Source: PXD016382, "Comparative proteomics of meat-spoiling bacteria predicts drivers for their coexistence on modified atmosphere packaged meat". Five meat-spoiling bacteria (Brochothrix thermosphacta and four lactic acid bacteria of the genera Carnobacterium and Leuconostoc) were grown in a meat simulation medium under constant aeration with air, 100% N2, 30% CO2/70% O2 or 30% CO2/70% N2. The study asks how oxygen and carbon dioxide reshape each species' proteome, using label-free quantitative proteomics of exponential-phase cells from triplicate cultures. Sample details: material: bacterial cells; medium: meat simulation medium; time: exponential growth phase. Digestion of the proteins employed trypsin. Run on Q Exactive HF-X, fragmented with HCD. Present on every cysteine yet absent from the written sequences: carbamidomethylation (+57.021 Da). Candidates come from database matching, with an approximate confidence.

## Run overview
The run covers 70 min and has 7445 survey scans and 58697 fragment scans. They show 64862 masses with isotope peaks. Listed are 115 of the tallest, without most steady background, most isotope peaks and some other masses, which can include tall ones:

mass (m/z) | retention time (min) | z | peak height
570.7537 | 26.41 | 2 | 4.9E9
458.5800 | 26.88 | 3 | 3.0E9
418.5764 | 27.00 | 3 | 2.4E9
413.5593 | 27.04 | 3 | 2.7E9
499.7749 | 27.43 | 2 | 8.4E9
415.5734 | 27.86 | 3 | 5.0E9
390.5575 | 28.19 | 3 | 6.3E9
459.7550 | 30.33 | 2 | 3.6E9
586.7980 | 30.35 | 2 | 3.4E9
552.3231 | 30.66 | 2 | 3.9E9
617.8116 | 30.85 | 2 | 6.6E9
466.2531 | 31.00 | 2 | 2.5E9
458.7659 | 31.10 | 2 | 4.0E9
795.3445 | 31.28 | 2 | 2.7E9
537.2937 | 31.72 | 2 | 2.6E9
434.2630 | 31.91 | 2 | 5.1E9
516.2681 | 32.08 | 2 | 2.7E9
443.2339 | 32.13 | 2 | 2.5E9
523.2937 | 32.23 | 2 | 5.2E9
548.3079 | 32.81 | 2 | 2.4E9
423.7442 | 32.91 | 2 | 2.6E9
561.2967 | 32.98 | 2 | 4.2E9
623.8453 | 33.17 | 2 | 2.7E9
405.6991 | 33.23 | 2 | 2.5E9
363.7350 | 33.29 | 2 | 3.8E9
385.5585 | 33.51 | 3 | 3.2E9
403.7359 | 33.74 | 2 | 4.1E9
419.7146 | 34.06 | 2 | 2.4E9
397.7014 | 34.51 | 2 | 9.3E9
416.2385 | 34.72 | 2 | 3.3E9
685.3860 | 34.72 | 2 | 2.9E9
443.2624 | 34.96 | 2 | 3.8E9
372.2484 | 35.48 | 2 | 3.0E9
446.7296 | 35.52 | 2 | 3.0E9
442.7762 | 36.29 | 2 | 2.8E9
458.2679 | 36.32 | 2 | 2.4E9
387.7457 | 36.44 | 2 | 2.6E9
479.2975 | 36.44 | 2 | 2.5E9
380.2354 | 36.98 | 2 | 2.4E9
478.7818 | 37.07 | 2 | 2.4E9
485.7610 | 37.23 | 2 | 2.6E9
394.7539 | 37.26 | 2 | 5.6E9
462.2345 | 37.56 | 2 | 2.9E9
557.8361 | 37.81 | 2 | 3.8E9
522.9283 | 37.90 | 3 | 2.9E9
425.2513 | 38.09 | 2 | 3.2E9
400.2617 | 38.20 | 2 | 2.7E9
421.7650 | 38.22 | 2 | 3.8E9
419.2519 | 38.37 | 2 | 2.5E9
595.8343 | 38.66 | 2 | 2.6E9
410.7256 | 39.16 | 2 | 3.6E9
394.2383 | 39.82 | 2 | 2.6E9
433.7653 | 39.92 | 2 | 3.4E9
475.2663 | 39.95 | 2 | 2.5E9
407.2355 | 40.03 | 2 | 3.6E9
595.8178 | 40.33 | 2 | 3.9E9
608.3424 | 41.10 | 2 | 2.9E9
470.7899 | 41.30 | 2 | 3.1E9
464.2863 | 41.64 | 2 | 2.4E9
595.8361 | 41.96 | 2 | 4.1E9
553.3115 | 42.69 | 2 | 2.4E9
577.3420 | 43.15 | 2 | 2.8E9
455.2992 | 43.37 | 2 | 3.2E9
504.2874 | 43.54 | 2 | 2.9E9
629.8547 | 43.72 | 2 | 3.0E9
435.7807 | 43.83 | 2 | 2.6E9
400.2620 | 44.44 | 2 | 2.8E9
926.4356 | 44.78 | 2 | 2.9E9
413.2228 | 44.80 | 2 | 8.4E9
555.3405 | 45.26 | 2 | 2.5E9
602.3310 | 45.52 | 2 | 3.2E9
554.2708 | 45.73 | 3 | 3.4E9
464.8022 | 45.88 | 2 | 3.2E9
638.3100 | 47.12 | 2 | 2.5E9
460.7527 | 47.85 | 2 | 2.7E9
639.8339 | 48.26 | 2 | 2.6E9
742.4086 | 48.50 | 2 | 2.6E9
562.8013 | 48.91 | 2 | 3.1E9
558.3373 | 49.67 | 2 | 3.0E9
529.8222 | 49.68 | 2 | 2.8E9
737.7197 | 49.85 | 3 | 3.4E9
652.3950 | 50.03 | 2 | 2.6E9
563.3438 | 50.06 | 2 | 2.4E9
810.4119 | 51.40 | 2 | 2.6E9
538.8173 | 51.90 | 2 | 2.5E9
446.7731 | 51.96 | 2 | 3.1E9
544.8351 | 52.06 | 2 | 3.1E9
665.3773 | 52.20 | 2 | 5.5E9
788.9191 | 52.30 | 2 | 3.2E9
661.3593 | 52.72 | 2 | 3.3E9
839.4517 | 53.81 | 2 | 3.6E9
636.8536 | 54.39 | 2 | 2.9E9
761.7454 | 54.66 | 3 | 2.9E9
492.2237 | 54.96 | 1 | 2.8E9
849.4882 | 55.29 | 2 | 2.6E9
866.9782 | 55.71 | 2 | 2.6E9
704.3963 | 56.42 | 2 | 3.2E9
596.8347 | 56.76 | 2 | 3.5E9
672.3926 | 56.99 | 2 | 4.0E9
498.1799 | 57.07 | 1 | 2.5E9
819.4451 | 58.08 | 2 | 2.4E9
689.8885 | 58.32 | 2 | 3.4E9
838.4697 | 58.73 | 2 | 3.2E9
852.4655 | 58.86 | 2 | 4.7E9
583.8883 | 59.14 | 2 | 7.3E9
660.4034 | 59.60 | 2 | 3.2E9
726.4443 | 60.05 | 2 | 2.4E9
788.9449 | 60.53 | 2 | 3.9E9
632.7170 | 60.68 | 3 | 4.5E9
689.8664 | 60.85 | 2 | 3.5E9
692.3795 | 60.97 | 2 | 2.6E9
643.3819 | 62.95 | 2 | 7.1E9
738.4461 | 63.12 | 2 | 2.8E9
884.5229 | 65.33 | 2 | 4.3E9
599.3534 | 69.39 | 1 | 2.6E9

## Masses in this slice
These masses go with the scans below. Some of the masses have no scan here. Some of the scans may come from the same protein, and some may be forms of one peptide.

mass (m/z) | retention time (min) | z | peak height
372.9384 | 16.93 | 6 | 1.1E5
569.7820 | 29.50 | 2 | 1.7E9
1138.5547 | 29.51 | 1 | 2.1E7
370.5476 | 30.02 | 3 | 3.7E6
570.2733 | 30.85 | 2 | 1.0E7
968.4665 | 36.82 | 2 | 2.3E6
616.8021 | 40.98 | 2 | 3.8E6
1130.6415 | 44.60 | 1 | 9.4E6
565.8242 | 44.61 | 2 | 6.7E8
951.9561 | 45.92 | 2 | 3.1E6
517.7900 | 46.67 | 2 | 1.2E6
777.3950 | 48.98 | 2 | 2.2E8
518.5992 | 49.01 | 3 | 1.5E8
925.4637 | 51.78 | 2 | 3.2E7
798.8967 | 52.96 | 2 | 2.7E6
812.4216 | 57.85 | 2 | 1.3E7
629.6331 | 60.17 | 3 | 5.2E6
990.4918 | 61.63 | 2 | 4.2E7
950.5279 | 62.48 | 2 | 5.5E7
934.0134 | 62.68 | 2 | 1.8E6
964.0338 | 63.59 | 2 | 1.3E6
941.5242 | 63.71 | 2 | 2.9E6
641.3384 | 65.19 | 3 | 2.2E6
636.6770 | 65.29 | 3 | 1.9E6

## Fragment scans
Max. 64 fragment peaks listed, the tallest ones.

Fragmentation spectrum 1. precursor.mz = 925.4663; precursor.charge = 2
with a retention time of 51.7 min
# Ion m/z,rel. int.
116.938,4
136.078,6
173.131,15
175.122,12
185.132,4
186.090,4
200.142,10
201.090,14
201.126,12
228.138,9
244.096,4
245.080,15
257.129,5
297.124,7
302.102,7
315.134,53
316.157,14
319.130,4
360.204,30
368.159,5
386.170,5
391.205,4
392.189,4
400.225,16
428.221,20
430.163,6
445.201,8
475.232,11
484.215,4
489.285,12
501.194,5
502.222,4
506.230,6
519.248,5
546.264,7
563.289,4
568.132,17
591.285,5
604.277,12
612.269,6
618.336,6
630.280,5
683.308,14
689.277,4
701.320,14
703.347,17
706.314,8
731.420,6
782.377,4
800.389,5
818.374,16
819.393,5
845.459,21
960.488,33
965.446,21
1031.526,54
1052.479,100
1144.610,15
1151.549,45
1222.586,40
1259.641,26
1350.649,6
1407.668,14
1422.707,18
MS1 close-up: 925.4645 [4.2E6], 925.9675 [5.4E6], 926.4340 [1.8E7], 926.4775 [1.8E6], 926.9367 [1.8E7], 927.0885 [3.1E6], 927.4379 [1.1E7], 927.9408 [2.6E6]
Peptide: AENLYDIAN[Deamidated]NLESNLR (confidence 95%)
From: UPF0342 protein BTBSAS_90085 (yheA, A0A1D2L2L8)
Labelled peaks:
175.122,y1
489.285,y4
731.420,y6
845.459,y7
960.488,y8
1031.526,y9
1144.610,y10
1259.641,y11
1422.707,y12
201.090,b2
315.134,b3
428.221,b4
591.285,b5
706.314,b6
819.393,b7
703.347,y12-NH3++
297.124,b3-H2O
400.225,a4
563.289,a5
391.205,NLY internal
392.189,LYD internal
506.230,NLYD internal
136.078,immonium Y

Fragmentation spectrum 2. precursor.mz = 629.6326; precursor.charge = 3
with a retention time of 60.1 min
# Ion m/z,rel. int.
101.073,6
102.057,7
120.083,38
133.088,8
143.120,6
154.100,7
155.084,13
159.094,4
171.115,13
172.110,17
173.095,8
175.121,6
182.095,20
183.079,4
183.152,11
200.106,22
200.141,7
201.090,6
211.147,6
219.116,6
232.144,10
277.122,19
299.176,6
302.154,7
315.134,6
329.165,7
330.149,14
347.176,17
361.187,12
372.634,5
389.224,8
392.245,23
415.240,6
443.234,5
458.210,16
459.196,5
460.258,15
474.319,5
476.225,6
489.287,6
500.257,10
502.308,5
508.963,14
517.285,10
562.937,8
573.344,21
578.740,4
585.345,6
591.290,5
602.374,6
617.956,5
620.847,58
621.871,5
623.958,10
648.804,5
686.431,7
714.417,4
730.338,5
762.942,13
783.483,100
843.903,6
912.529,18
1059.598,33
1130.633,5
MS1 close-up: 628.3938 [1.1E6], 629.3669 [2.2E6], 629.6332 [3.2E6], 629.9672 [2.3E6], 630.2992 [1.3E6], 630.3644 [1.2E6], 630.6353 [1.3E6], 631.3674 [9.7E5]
Peptide: AENLYDIANNLESNLR + a calcium ion in place of two protons (+37.947 Da) (site open) (confidence 40%)
From: UPF0342 protein BTBSAS_90085 (yheA, A0A1D2L2L8), if the peptide is right
Labelled peaks:
175.121,y1
489.287,y4
648.804,y11++
730.338,y12++
843.903,y14++
562.937,y14+++
201.090,b2
315.134,b3
591.290,b5
183.079,b2-H2O
173.095,a2
623.958,p-NH3+++
102.057,immonium E

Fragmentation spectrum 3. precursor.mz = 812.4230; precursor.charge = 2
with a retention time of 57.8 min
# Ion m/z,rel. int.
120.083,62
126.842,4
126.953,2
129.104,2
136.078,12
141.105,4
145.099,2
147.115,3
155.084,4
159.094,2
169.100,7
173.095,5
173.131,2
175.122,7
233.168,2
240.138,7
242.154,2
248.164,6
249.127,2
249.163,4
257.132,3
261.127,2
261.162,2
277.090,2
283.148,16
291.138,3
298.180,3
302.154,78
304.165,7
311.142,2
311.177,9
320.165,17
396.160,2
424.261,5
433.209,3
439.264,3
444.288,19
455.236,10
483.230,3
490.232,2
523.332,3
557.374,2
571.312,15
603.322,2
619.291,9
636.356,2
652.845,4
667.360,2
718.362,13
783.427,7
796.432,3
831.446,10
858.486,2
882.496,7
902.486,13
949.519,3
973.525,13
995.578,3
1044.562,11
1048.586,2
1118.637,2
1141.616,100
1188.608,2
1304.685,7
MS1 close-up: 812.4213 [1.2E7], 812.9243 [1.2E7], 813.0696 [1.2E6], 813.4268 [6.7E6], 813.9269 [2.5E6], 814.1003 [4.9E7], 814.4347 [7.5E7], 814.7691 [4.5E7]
Peptide: ATFYPAAAIVWEER (confidence 99%)
From: DNA repair exonuclease (CNY62_03335, A0A291BW37)
Labelled peaks:
175.122,y1
304.165,y2
433.209,y3
619.291,y4
718.362,y5
831.446,y6
902.486,y7
973.525,y8
1044.562,y9
1141.616,y10
571.312,y10++
1304.685,y11
652.845,y11++
173.095,b2
320.165,b3
483.230,b4
155.084,b2-H2O
302.154,b3-H2O
145.099,a2
455.236,a4
141.105,PA-CO internal
169.100,PA internal
240.138,PAA internal
249.127,TF internal
261.127,YP internal
283.148,FY-CO internal
311.142,FY internal
311.177,PAAA internal
424.261,PAAAI internal
523.332,PAAAIV internal
120.083,immonium F
136.078,immonium Y
159.094,immonium W

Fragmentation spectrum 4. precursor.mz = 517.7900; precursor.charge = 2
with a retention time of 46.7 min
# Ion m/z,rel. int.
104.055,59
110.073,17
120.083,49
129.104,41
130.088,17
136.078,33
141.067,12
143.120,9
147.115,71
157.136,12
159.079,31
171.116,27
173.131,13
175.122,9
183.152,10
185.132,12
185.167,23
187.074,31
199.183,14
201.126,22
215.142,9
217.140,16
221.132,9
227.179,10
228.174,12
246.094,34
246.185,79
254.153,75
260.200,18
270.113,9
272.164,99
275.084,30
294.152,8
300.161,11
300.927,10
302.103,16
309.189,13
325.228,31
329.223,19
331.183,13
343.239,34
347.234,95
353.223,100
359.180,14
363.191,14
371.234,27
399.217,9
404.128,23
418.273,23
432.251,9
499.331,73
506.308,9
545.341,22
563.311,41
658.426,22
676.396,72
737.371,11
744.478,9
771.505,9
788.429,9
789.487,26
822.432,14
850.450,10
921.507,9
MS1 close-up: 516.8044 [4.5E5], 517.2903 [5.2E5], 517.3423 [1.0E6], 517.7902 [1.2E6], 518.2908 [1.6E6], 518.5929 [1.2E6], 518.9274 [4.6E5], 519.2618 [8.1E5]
Peptide: GGMIISLSEK (confidence 99%)
From: DNA repair exonuclease (CNY62_03335, A0A291BW37)
Labelled peaks:
147.115,y1
363.191,y3
563.311,y5
676.396,y6
789.487,y7
246.094,b3
359.180,b4
129.104,y1-H2O
130.088,y1-NH3
331.183,a4
104.055,immonium M

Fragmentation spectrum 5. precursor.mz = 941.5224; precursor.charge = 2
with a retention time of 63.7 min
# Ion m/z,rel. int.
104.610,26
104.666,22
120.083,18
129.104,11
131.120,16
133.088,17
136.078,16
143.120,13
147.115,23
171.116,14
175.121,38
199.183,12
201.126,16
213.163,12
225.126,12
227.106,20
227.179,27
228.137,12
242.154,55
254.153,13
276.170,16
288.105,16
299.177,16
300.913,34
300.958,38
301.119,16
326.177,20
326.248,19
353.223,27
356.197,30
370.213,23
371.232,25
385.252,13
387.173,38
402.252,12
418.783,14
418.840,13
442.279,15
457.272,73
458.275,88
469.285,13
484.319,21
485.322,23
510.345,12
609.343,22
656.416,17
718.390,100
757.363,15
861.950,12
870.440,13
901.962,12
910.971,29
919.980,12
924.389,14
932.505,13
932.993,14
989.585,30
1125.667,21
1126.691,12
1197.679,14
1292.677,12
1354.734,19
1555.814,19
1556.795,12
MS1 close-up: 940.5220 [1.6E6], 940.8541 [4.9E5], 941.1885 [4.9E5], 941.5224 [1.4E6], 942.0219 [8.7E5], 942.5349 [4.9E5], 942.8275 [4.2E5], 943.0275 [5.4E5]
Peptide: M[Oxidation]S[Dehydrated]VVINDLNEIITGPLR (confidence 35%)
From: UPF0342 protein BTBSAS_90085 (yheA, A0A1D2L2L8), if the peptide is right
Labelled peaks:
175.121,y1
385.252,y3
442.279,y4
656.416,y6
1125.667,y10
1354.734,y12
757.363,b7
870.440,b8
932.505,p-H2O++
932.993,p-NH3++

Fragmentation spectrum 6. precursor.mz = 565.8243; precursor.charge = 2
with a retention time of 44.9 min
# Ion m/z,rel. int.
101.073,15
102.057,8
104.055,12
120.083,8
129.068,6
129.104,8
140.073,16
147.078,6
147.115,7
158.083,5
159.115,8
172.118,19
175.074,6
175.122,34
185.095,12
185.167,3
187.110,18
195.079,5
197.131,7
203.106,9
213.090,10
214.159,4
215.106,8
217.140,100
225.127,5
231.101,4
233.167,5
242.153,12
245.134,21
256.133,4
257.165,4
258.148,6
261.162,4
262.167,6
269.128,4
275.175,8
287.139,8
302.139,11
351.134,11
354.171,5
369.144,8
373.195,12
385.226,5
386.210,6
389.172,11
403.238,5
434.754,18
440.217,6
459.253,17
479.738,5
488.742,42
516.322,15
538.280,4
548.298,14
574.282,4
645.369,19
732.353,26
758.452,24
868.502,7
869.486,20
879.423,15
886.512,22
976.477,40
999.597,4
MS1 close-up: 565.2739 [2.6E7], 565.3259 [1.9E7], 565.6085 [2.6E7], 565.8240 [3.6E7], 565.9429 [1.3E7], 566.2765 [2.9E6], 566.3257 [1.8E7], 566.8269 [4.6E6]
Peptide: MIQLELQQK (confidence 99%)
From: UPF0342 protein BTBSAS_90085 (yheA, A0A1D2L2L8)
Labelled peaks:
147.115,y1
275.175,y2
403.238,y3
516.322,y4
645.369,y5
758.452,y6
886.512,y7
999.597,y8
245.134,b2
373.195,b3
129.104,y1-H2O
257.165,y2-H2O
258.148,y2-NH3
385.226,y3-H2O
386.210,y3-NH3
868.502,y7-H2O
869.486,y7-NH3
434.754,y7-H2O++
217.140,a2
101.073,immonium Q
102.057,immonium E
104.055,immonium M

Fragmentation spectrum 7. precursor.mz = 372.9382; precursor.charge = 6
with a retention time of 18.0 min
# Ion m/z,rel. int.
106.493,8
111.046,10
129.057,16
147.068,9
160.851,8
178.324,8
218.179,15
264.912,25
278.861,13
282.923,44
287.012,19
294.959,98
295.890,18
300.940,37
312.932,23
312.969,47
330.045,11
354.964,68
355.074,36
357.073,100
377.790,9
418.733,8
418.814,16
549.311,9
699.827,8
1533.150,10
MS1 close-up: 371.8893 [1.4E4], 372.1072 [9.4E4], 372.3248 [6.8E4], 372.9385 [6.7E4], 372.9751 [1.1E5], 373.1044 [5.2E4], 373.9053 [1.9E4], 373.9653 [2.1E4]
Peptide: unknown

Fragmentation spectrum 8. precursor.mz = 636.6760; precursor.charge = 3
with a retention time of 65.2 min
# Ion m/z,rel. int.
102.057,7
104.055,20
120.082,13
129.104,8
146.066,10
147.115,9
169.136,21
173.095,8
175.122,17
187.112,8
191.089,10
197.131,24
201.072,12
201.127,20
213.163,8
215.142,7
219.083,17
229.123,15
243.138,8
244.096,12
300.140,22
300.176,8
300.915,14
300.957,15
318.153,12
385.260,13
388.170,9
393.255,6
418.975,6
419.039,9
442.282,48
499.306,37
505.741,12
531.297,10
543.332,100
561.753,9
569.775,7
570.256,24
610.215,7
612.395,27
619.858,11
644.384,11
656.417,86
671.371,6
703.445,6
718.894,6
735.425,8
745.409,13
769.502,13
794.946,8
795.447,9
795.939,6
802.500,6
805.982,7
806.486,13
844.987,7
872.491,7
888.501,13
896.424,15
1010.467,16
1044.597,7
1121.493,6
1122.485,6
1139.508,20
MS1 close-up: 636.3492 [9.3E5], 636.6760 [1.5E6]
Peptide: MSVVINDLNEIITGPLR and an aluminium ion in place of three protons (+23.958 Da), position not fixed by the fragments (confidence 90%)
From: UPF0342 protein BTBSAS_90085 (yheA, A0A1D2L2L8)
Labelled peaks:
175.122,y1
385.260,y3
442.282,y4
543.332,y5
656.417,y6
769.502,y7
795.939,y14++
219.083,b2
318.153,b3
896.424,b8
1010.467,b9
1139.508,b10
201.072,b2-H2O
300.140,b3-H2O
1121.493,b10-H2O
1122.485,b10-NH3
191.089,a2
187.112,SV internal
197.131,IT-H2O internal
213.163,VI internal
215.142,IT internal
243.138,EI internal
244.096,NE internal
102.057,immonium E
104.055,immonium M

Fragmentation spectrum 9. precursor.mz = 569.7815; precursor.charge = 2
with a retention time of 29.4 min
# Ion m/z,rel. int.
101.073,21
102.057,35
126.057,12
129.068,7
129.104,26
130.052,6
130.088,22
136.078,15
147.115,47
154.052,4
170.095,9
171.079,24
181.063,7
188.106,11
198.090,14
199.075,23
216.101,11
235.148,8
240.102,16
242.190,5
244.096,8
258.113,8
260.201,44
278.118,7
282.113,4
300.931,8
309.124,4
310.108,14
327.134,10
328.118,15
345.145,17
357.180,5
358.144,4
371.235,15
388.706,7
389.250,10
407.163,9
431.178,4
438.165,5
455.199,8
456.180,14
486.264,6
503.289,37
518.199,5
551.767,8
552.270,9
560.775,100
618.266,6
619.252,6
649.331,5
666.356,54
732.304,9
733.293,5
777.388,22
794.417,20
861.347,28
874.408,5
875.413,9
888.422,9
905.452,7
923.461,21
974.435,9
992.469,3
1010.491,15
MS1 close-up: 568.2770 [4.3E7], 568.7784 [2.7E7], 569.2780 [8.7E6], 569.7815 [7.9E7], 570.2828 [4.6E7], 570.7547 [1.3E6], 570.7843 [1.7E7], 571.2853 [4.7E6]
Peptide: QSEQYNELK (confidence 99%)
From: UPF0342 protein BTBSAS_90085 (yheA, A0A1D2L2L8)
Labelled peaks:
147.115,y1
260.201,y2
503.289,y4
666.356,y5
794.417,y6
923.461,y7
1010.491,y8
216.101,b2
345.145,b3
129.104,y1-H2O
130.088,y1-NH3
242.190,y2-H2O
371.235,y3-H2O
486.264,y4-NH3
649.331,y5-NH3
777.388,y6-NH3
388.706,y6-H2O++
905.452,y7-H2O
198.090,b2-H2O
199.075,b2-NH3
327.134,b3-H2O
328.118,b3-NH3
455.199,b4-H2O
456.180,b4-NH3
618.266,b5-H2O
732.304,b6-H2O
733.293,b6-NH3
861.347,b7-H2O
974.435,b8-H2O
101.073,a1
188.106,a2
560.775,p-H2O++
240.102,EQ-H2O internal
244.096,NE internal
258.113,EQ internal
278.118,YN internal
357.180,NEL internal
407.163,YNE internal
102.057,immonium E
136.078,immonium Y

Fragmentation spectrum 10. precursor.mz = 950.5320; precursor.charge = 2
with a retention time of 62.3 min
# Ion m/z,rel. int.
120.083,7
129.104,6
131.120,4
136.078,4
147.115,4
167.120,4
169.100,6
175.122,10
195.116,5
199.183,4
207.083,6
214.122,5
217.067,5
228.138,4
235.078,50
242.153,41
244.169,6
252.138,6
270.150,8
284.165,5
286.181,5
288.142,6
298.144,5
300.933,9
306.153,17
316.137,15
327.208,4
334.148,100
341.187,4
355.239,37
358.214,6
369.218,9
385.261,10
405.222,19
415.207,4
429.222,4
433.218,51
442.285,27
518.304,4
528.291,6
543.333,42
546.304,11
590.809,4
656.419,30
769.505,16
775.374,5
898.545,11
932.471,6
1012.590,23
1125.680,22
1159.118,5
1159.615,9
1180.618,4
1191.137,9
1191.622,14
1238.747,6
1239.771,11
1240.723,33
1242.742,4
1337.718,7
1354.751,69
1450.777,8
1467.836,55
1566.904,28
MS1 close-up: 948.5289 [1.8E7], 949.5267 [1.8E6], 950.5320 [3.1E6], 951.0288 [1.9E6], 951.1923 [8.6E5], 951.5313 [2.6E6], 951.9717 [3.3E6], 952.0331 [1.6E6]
Relative to scan 8, this peptide measures about 7.96 Da lighter. Recurring here: that scan's y1, y3, y4, y5, y6 and y7.
Peptide: M[Oxidation]SVVINDLNEIITGPLR (confidence 99%)
From: UPF0342 protein BTBSAS_90085 (yheA, A0A1D2L2L8)
Labelled peaks:
175.122,y1
385.261,y3
442.285,y4
543.333,y5
656.419,y6
769.505,y7
898.545,y8
1012.590,y9
1125.680,y10
1354.751,y12
1467.836,y13
1566.904,y14
235.078,b2
334.148,b3
433.218,b4
546.304,b5
775.374,b7
1337.718,y12-NH3
217.067,b2-H2O
270.150,b3-CH4SO
316.137,b3-H2O
369.218,b4-CH4SO
415.207,b4-H2O
528.291,b5-H2O
207.083,a2
306.153,a3
405.222,a4
518.304,a5
228.138,IN internal
286.181,SVV internal
327.208,VIN internal

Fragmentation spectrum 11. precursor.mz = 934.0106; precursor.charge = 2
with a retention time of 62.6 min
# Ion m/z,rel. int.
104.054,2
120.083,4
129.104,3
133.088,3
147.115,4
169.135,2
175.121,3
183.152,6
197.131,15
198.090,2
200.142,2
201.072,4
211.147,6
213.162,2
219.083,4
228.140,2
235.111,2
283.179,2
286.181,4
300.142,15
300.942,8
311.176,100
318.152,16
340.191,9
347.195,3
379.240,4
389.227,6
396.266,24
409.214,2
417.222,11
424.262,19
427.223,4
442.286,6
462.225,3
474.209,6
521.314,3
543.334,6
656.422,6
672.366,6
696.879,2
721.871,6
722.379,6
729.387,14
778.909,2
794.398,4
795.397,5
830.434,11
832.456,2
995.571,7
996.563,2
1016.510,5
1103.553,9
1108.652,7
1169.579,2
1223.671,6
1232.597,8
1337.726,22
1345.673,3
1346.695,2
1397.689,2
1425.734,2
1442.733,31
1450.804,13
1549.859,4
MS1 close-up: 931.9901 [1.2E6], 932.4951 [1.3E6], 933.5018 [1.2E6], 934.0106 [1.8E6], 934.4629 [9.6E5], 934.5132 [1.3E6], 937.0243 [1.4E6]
Peptide: MSVVINDLN[Ammonia-loss]EIITGPLR (confidence 40%)
From: UPF0342 protein BTBSAS_90085 (yheA, A0A1D2L2L8), if the peptide is right
Labelled peaks:
175.121,y1
442.286,y4
543.334,y5
656.422,y6
995.571,y9
1108.652,y10
1223.671,y11
1337.726,y12
1450.804,y13
1549.859,y14
219.083,b2
318.152,b3
417.222,b4
1425.734,b13
201.072,b2-H2O
300.142,b3-H2O
389.227,a4
286.181,SVV internal
104.054,immonium M

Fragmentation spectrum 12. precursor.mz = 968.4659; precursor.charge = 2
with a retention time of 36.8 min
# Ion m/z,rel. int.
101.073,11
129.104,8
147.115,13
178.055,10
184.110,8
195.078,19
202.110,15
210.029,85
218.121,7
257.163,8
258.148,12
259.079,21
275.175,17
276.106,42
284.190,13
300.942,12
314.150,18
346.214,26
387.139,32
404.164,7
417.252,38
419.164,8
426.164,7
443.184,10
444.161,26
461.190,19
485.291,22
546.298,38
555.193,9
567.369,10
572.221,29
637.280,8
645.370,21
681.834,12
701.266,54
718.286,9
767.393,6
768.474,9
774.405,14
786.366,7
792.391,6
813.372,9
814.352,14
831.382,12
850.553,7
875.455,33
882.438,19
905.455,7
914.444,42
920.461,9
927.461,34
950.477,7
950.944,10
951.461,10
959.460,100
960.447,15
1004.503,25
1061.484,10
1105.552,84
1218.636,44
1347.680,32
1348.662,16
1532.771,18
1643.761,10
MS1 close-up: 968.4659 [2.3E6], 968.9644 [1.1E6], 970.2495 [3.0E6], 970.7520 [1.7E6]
Peptide: QM[Oxidation]QGQEITETEVEAAQK (confidence 99%)
From: UPF0342 protein BTBSAS_90085 (yheA, A0A1D2L2L8)
Labelled peaks:
147.115,y1
275.175,y2
346.214,y3
417.252,y4
546.298,y5
645.370,y6
774.405,y7
875.455,y8
1004.503,y9
1105.552,y10
1218.636,y11
1347.680,y12
1532.771,y14
276.106,b2
404.164,b3
461.190,b4
718.286,b6
831.382,b7
1061.484,b9
129.104,y1-H2O
257.163,y2-H2O
258.148,y2-NH3
259.079,b2-NH3
387.139,b3-NH3
443.184,b4-H2O
444.161,b4-NH3
572.221,b5-NH3
701.266,b6-NH3
813.372,b7-H2O
814.352,b7-NH3
1643.761,b15-H2O
101.073,a1
959.460,p-H2O++
314.150,QGQ internal

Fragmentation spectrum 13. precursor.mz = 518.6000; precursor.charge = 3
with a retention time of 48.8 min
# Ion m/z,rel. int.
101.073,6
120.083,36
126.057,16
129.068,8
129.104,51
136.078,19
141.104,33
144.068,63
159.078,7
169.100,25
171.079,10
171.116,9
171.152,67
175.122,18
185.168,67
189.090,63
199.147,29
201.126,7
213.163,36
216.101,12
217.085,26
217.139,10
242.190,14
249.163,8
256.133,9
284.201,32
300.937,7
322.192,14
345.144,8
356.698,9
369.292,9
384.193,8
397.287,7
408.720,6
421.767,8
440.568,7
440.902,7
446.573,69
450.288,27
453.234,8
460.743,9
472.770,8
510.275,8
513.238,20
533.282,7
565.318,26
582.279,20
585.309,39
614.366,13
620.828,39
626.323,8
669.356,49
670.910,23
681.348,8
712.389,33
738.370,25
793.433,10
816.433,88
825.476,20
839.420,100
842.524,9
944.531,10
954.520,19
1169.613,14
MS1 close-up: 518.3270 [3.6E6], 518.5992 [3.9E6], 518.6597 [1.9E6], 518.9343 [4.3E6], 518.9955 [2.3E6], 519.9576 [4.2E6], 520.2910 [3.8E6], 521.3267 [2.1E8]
Peptide: DTPASQELFDKFR (confidence 99%)
From: UPF0342 protein BTBSAS_90085 (yheA, A0A1D2L2L8)
Labelled peaks:
175.122,y1
322.192,y2
450.288,y3
565.318,y4
712.389,y5
356.698,y5++
825.476,y6
954.520,y7
1169.613,y9
585.309,y9++
620.828,y10++
669.356,y11++
446.573,y11+++
217.085,b2
533.282,y8-NH3++
189.090,a2
256.133,PAS internal
345.144,SQE internal
384.193,PASQ internal
513.238,PASQE internal
626.323,PASQEL internal
101.073,immonium Q
120.083,immonium F

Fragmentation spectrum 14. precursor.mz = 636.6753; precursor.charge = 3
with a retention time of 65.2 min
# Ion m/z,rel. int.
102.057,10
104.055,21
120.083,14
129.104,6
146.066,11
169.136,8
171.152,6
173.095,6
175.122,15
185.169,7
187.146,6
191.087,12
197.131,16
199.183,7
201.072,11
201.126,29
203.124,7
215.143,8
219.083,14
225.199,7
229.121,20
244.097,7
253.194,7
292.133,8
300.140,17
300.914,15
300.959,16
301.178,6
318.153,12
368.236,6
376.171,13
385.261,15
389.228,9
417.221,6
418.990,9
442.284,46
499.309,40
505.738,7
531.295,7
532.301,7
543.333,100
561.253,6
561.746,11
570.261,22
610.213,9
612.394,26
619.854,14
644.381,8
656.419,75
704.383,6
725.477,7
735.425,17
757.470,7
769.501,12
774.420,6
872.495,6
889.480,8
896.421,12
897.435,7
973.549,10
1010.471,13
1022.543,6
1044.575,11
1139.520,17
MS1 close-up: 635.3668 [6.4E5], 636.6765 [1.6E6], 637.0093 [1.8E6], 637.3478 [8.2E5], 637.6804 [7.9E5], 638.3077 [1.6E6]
Same precursor as scan 8 and at about the same time. Recurring here: scan 8's b9, b10, y1, y3, y4, y5, y6 and y7.
Peptide: MSVVINDLNEIITGPLR and an aluminium ion in place of three protons (+23.958 Da), position not fixed by the fragments (confidence 90%)
From: UPF0342 protein BTBSAS_90085 (yheA, A0A1D2L2L8)
Labelled peaks:
175.122,y1
385.261,y3
442.284,y4
543.333,y5
656.419,y6
769.501,y7
219.083,b2
318.153,b3
417.221,b4
896.421,b8
1010.471,b9
1139.520,b10
368.236,y3-NH3
201.072,b2-H2O
300.140,b3-H2O
191.087,a2
389.228,a4
187.146,IT-CO internal
197.131,IT-H2O internal
215.143,IT internal
244.097,NE internal
102.057,immonium E
104.055,immonium M

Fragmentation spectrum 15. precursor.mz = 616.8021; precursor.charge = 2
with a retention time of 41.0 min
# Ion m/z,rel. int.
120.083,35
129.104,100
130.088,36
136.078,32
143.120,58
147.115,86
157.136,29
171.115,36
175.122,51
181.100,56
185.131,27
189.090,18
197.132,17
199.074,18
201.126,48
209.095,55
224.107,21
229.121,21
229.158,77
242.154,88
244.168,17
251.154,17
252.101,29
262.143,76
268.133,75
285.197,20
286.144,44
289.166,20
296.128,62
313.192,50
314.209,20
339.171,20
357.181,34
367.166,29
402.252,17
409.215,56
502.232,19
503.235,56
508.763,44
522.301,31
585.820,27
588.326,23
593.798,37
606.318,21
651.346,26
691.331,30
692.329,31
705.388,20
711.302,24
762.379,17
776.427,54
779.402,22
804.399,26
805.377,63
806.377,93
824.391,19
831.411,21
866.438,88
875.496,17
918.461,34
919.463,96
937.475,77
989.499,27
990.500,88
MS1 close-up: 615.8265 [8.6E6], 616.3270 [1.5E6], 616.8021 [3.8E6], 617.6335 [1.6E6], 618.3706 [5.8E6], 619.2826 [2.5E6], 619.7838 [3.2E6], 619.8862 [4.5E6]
Peptide: D[Dehydrated]TPASQELFDK (confidence 30%); DT[Dehydrated]PASQELFDK (confidence 25%)
The fragments leave the site open.
From: UPF0342 protein BTBSAS_90085 (yheA, A0A1D2L2L8), if the peptide is right
Labelled peaks for the leading candidate:
147.115,y1
262.143,y2
409.215,y3
522.301,y4
651.346,y5
779.402,y6
866.438,y7
937.475,y8
199.074,b2
296.128,b3
367.166,b4
711.302,b7
824.391,b8
129.104,y1-H2O
130.088,y1-NH3
762.379,y6-NH3
919.463,y8-H2O
508.763,y9-H2O++
806.377,b8-H2O
268.133,a3
339.171,a4
357.181,TPAS internal
120.083,immonium F

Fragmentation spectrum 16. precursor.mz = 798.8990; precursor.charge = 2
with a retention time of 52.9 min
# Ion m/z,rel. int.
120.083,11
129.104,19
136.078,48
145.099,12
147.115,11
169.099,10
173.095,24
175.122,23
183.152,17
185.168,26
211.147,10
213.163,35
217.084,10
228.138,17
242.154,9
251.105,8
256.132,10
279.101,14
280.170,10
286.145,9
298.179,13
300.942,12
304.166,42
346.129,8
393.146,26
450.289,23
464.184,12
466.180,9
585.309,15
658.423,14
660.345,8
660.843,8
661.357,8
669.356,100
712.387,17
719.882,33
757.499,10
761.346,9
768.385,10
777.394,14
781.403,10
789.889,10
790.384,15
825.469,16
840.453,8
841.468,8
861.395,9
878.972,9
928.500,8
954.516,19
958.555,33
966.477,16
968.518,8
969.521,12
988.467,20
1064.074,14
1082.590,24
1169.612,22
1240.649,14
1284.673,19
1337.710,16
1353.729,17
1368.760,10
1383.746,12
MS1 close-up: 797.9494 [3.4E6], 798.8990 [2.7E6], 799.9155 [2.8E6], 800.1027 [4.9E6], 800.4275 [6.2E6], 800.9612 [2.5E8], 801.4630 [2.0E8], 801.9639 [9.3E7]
Compared with scan 13, this peptide measures about 43.01 Da heavier. Recurring here: that scan's y1, y3, y5, y6, y7, y9, y9++ and y11++.
Peptide: [Carbamyl]-DTPASQELFDKFR (confidence 85%)
From: UPF0342 protein BTBSAS_90085 (yheA, A0A1D2L2L8)
Labelled peaks:
175.122,y1
450.289,y3
712.387,y5
825.469,y6
954.516,y7
1169.612,y9
585.309,y9++
1240.649,y10
1337.710,y11
669.356,y11++
719.882,y12++
660.345,y11-H2O++
660.843,y11-NH3++
789.889,p-H2O++
790.384,p-NH3++
256.132,PAS internal
120.083,immonium F

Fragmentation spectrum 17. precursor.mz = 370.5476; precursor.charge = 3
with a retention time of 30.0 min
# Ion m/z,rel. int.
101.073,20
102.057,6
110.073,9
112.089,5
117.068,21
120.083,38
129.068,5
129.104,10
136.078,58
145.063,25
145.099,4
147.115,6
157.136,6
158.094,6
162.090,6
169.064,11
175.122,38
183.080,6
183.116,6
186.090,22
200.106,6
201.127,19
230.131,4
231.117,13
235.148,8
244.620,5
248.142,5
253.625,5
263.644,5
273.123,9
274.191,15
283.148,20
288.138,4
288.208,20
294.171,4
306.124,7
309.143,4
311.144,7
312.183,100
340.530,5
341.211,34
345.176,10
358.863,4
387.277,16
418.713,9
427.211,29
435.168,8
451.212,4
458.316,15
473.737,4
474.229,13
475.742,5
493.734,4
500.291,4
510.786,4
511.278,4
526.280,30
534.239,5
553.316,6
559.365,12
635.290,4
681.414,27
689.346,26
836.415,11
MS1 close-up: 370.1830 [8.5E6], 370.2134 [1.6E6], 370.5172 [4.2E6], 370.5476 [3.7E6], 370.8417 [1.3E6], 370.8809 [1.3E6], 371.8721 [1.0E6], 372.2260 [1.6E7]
Peptide: QGHEVTAIVR (confidence 99%)
From: NADH-flavin reductase (BTBSAS_80018, A0A1D2KRD8)
Labelled peaks:
175.122,y1
274.191,y2
387.277,y3
458.316,y4
559.365,y5
186.090,b2
169.064,b2-NH3
306.124,b3-NH3
435.168,b4-NH3
534.239,b5-NH3
635.290,b6-NH3
101.073,a1
158.094,a2
102.057,immonium E
110.073,immonium H
112.089,immonium R-NH3

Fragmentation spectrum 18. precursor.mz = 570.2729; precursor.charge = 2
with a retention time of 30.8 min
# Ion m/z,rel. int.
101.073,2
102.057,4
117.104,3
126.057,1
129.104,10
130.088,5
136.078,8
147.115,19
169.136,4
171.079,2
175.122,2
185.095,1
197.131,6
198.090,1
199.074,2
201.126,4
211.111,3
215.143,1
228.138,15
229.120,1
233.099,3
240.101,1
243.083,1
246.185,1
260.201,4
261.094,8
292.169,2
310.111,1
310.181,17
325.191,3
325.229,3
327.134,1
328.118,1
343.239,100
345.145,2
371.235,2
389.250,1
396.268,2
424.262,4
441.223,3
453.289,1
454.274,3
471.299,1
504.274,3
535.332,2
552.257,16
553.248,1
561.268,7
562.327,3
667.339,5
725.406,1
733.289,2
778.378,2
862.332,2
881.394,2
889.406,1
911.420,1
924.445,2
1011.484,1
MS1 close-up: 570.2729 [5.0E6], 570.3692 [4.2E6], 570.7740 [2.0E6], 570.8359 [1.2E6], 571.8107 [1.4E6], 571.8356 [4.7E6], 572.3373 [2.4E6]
Relative to scan 9, this peptide measures about 0.98 Da heavier. Shared peaks include scan 9's b3, y1 and y2. Shifted by that mass: that scan's y4 to 504.274, y5 to 667.339, y7 to 924.445, y8 to 1011.484.
Peptide: QSEQYN[Deamidated]ELK (confidence 99%)
From: UPF0342 protein BTBSAS_90085 (yheA, A0A1D2L2L8)
Labelled peaks:
147.115,y1
260.201,y2
389.250,y3
504.274,y4
667.339,y5
924.445,y7
1011.484,y8
345.145,b3
129.104,y1-H2O
130.088,y1-NH3
371.235,y3-H2O
778.378,y6-NH3
198.090,b2-H2O
199.074,b2-NH3
327.134,b3-H2O
328.118,b3-NH3
733.289,b6-H2O
862.332,b7-H2O
101.073,a1
561.268,p-H2O++
102.057,immonium E
136.078,immonium Y

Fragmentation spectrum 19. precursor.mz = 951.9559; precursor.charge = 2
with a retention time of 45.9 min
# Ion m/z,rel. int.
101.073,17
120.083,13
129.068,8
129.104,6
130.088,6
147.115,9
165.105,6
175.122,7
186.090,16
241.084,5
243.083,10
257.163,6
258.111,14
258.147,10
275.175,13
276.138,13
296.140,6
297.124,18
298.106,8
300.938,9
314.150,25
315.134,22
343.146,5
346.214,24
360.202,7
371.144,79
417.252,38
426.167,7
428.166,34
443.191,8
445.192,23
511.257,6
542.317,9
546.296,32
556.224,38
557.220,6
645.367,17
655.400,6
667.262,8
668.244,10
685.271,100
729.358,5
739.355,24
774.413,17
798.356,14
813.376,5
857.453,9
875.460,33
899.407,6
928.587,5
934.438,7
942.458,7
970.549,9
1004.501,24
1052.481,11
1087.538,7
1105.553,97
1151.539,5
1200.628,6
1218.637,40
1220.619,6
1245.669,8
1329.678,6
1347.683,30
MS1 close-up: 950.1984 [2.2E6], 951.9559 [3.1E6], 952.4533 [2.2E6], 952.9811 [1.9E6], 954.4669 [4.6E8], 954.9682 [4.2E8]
Compared with scan 12, this peptide measures about 33.02 Da lighter. The peaks in common include scan 12's y5, y6, y7, y8, y9, y10, y11 and y12. Moved by the same mass: scan 12's b2 to 243.083, b3 to 371.144, b4 to 428.166, b6 to 685.271, b7 to 798.356.
Peptide: [Gln->pyro-Glu]-QMQGQEITETEVEAAQK (confidence 99%)
From: UPF0342 protein BTBSAS_90085 (yheA, A0A1D2L2L8)
Labelled peaks:
147.115,y1
275.175,y2
346.214,y3
417.252,y4
546.296,y5
645.367,y6
774.413,y7
875.460,y8
1004.501,y9
1105.553,y10
1218.637,y11
1347.683,y12
243.083,b2
371.144,b3
428.166,b4
556.224,b5
685.271,b6
798.356,b7
899.407,b8
129.104,y1-H2O
130.088,y1-NH3
257.163,y2-H2O
258.147,y2-NH3
857.453,y8-H2O
1087.538,y10-H2O
1200.628,y11-H2O
1329.678,y12-H2O
667.262,b6-H2O
668.244,b6-NH3
343.146,a3
186.090,QG internal
258.111,QE internal
297.124,GQE-H2O internal
314.150,QGQ internal
315.134,GQE internal
443.191,QGQE internal
445.192,MQGQ internal
101.073,immonium Q

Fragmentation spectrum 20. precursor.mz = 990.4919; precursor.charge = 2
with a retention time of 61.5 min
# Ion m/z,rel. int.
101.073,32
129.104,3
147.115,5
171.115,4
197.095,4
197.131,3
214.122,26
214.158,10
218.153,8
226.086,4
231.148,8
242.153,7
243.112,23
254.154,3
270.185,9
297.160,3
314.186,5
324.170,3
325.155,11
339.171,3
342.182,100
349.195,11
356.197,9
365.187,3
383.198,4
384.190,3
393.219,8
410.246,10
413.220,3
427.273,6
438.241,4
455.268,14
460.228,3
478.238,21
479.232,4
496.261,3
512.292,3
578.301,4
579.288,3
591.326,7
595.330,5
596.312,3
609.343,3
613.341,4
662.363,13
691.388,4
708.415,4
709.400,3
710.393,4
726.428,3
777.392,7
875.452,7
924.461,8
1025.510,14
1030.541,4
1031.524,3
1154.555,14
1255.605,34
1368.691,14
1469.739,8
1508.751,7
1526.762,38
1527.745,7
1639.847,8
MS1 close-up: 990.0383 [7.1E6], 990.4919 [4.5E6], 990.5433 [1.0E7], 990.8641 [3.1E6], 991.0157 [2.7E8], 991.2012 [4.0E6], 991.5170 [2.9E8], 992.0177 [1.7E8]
Peptide: MAENLYDIANNLESNLR (confidence 60%); VNQAVSNM[Oxidation]EAQQEQMKK via the M+1 peak (confidence 10%)
Different peptides fit this precursor.
From: UPF0342 protein BTBSAS_90085 (yheA, A0A1D2L2L8), if the peptide is right
Labelled peaks for the leading candidate:
1030.541,y9

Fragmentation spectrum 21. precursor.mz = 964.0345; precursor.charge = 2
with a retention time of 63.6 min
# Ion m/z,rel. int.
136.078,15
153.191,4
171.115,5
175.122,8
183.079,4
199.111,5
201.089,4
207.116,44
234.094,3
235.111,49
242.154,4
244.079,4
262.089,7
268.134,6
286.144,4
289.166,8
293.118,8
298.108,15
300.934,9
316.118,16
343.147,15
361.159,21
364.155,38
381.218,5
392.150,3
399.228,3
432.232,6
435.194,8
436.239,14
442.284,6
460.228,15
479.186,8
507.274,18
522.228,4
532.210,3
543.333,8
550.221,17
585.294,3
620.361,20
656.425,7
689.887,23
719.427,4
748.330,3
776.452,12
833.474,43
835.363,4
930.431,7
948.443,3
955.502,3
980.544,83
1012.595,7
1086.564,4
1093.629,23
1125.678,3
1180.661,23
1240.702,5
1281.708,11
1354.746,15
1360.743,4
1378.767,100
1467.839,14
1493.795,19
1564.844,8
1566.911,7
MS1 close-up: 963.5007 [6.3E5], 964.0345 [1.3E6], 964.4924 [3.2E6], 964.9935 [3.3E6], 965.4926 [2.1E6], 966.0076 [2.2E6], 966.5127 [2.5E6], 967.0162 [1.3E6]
Compared with scan 8, this peptide measures about 19.05 Da heavier. Shared peaks include that scan's y1, y4, y5 and y6.
Peptide: [Carbamyl]-MSVVINDLNEIITGPLR (confidence 80%)
From: UPF0342 protein BTBSAS_90085 (yheA, A0A1D2L2L8), if the peptide is right
Labelled peaks:
175.122,y1
442.284,y4
543.333,y5
656.425,y6
1012.595,y9
1125.678,y10
1240.702,y11
1354.746,y12
1467.839,y13
1566.911,y14
262.089,b2
361.159,b3
460.228,b4
244.079,b2-H2O
343.147,b3-H2O
234.094,a2
432.232,a4

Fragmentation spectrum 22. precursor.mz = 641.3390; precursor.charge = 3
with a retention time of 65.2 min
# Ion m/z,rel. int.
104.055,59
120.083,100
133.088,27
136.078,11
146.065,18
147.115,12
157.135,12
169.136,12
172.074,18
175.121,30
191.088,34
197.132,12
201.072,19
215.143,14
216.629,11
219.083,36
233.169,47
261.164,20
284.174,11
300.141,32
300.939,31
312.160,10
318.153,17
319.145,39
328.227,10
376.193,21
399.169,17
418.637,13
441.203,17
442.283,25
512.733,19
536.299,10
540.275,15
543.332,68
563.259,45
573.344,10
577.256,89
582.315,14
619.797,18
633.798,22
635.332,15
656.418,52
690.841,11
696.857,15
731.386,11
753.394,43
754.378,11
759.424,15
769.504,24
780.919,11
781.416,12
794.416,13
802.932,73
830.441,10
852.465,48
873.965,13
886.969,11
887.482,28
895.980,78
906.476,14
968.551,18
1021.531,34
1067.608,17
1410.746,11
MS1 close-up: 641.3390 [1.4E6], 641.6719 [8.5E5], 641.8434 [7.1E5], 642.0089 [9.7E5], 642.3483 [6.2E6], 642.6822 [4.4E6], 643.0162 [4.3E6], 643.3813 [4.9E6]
Compared with scan 8, this peptide measures about 13.99 Da heavier. Shared peaks include that scan's b2, b3, y1, y4, y5, y6 and y7. Shifted by that mass, divided by the ion's charge: scan 8's y14++ to 802.932.
Peptide: MSVVINDLNEIITGPLR plus a calcium ion in place of two protons (+37.947 Da), site not determined (confidence 90%)
From: UPF0342 protein BTBSAS_90085 (yheA, A0A1D2L2L8)
Labelled peaks:
175.121,y1
442.283,y4
543.332,y5
656.418,y6
769.504,y7
696.857,y12++
753.394,y13++
802.932,y14++
852.465,y15++
895.980,y16++
219.083,b2
318.153,b3
794.416,y14-NH3++
886.969,y16-H2O++
201.072,b2-H2O
300.141,b3-H2O
191.088,a2
635.332,p-H2O+++
197.132,IT-H2O internal
215.143,IT internal
328.227,IIT internal
104.055,immonium M

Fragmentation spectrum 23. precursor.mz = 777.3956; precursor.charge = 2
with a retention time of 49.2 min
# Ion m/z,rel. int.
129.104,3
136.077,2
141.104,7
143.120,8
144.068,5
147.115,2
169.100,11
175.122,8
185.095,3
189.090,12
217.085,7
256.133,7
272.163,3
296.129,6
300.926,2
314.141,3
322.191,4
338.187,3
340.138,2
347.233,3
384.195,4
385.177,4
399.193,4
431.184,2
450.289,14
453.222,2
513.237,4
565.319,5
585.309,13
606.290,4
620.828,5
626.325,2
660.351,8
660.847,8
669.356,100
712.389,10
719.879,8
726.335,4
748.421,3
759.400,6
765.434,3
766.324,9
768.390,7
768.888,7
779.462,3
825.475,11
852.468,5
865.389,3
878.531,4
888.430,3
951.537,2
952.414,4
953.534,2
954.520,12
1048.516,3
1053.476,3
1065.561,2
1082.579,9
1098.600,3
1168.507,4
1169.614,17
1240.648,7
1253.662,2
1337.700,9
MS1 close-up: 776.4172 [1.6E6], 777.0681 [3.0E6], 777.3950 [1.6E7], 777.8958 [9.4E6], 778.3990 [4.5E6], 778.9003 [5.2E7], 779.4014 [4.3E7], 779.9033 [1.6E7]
Same neutral mass as scan 13, in a different charge state and at about the same time. Shared peaks include that scan's y4, y5, y6, y7, y9, y9++, y10++ and y11++.
Peptide: DTPASQELFDKFR (confidence 99%)
From: UPF0342 protein BTBSAS_90085 (yheA, A0A1D2L2L8)
Labelled peaks:
175.122,y1
322.191,y2
450.289,y3
565.319,y4
712.389,y5
825.475,y6
954.520,y7
1082.579,y8
1169.614,y9
585.309,y9++
1240.648,y10
620.828,y10++
1337.700,y11
669.356,y11++
719.879,y12++
217.085,b2
314.141,b3
385.177,b4
1065.561,y8-NH3
660.351,y11-H2O++
660.847,y11-NH3++
296.129,b3-H2O
189.090,a2
768.390,p-H2O++
768.888,p-NH3++
141.104,PA-CO internal
169.100,PA internal
256.133,PAS internal
384.195,PASQ internal
513.237,PASQE internal
626.325,PASQEL internal

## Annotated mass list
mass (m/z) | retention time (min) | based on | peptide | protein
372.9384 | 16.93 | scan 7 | unlabelled | -
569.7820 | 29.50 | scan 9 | QSEQYNELK | yheA
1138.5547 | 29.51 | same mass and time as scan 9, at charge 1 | QSEQYNELK | yheA
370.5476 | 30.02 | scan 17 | QGHEVTAIVR | NADH-flavin reductase (A0A1D2KRD8)
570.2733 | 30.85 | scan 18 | QSEQYN[Deamidated]ELK | yheA
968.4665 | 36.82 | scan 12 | QM[Oxidation]QGQEITETEVEAAQK | yheA
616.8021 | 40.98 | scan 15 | D[Dehydrated]TPASQELFDK (only a guess) | yheA, if the peptide is right
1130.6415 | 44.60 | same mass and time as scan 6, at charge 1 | MIQLELQQK | yheA
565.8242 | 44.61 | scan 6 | MIQLELQQK | yheA
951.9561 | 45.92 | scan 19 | [Gln->pyro-Glu]-QMQGQEITETEVEAAQK | yheA
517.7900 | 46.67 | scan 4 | GGMIISLSEK | DNA repair exonuclease (A0A291BW37)
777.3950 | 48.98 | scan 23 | DTPASQELFDKFR | yheA
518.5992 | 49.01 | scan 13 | DTPASQELFDKFR | yheA
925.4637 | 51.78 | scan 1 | AENLYDIAN[Deamidated]NLESNLR | yheA
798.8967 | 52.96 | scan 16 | [Carbamyl]-DTPASQELFDKFR | yheA
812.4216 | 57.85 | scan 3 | ATFYPAAAIVWEER | DNA repair exonuclease (A0A291BW37)
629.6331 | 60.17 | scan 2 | AENLYDIANNLESNLR, carrying a calcium ion in place of two protons (+37.947 Da) at an undetermined site (only a guess) | yheA, if the peptide is right
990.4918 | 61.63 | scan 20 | MAENLYDIANNLESNLR (uncertain) | yheA, if the peptide is right
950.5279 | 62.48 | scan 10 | M[Oxidation]SVVINDLNEIITGPLR | yheA
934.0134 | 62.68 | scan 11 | MSVVINDLN[Ammonia-loss]EIITGPLR (only a guess) | yheA, if the peptide is right
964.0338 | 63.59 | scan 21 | [Carbamyl]-MSVVINDLNEIITGPLR (uncertain) | yheA, if the peptide is right
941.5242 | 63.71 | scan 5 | M[Oxidation]S[Dehydrated]VVINDLNEIITGPLR (only a guess) | yheA, if the peptide is right
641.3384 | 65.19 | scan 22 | MSVVINDLNEIITGPLR, carrying a calcium ion in place of two protons (+37.947 Da) at an undetermined site | yheA
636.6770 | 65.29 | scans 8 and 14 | MSVVINDLNEIITGPLR, carrying an aluminium ion in place of three protons (+23.958 Da) at an undetermined site | yheA

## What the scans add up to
- Scans 1, 6, 8, 9, 10, 12, 13, 14, 16, 18, 19, 22 and 23: 6 peptides of UPF0342 protein BTBSAS_90085 (yheA, A0A1D2L2L8). These scans cover residues 2-26, 34-72 and 93-109 of its 119 residues. Scans 2, 5, 11, 15, 20 and 21 may belong here too.
- Scans 3 and 4: 2 peptides of DNA repair exonuclease (CNY62_03335, A0A291BW37). These scans cover residues 227-236 and 240-253 of its 413 residues.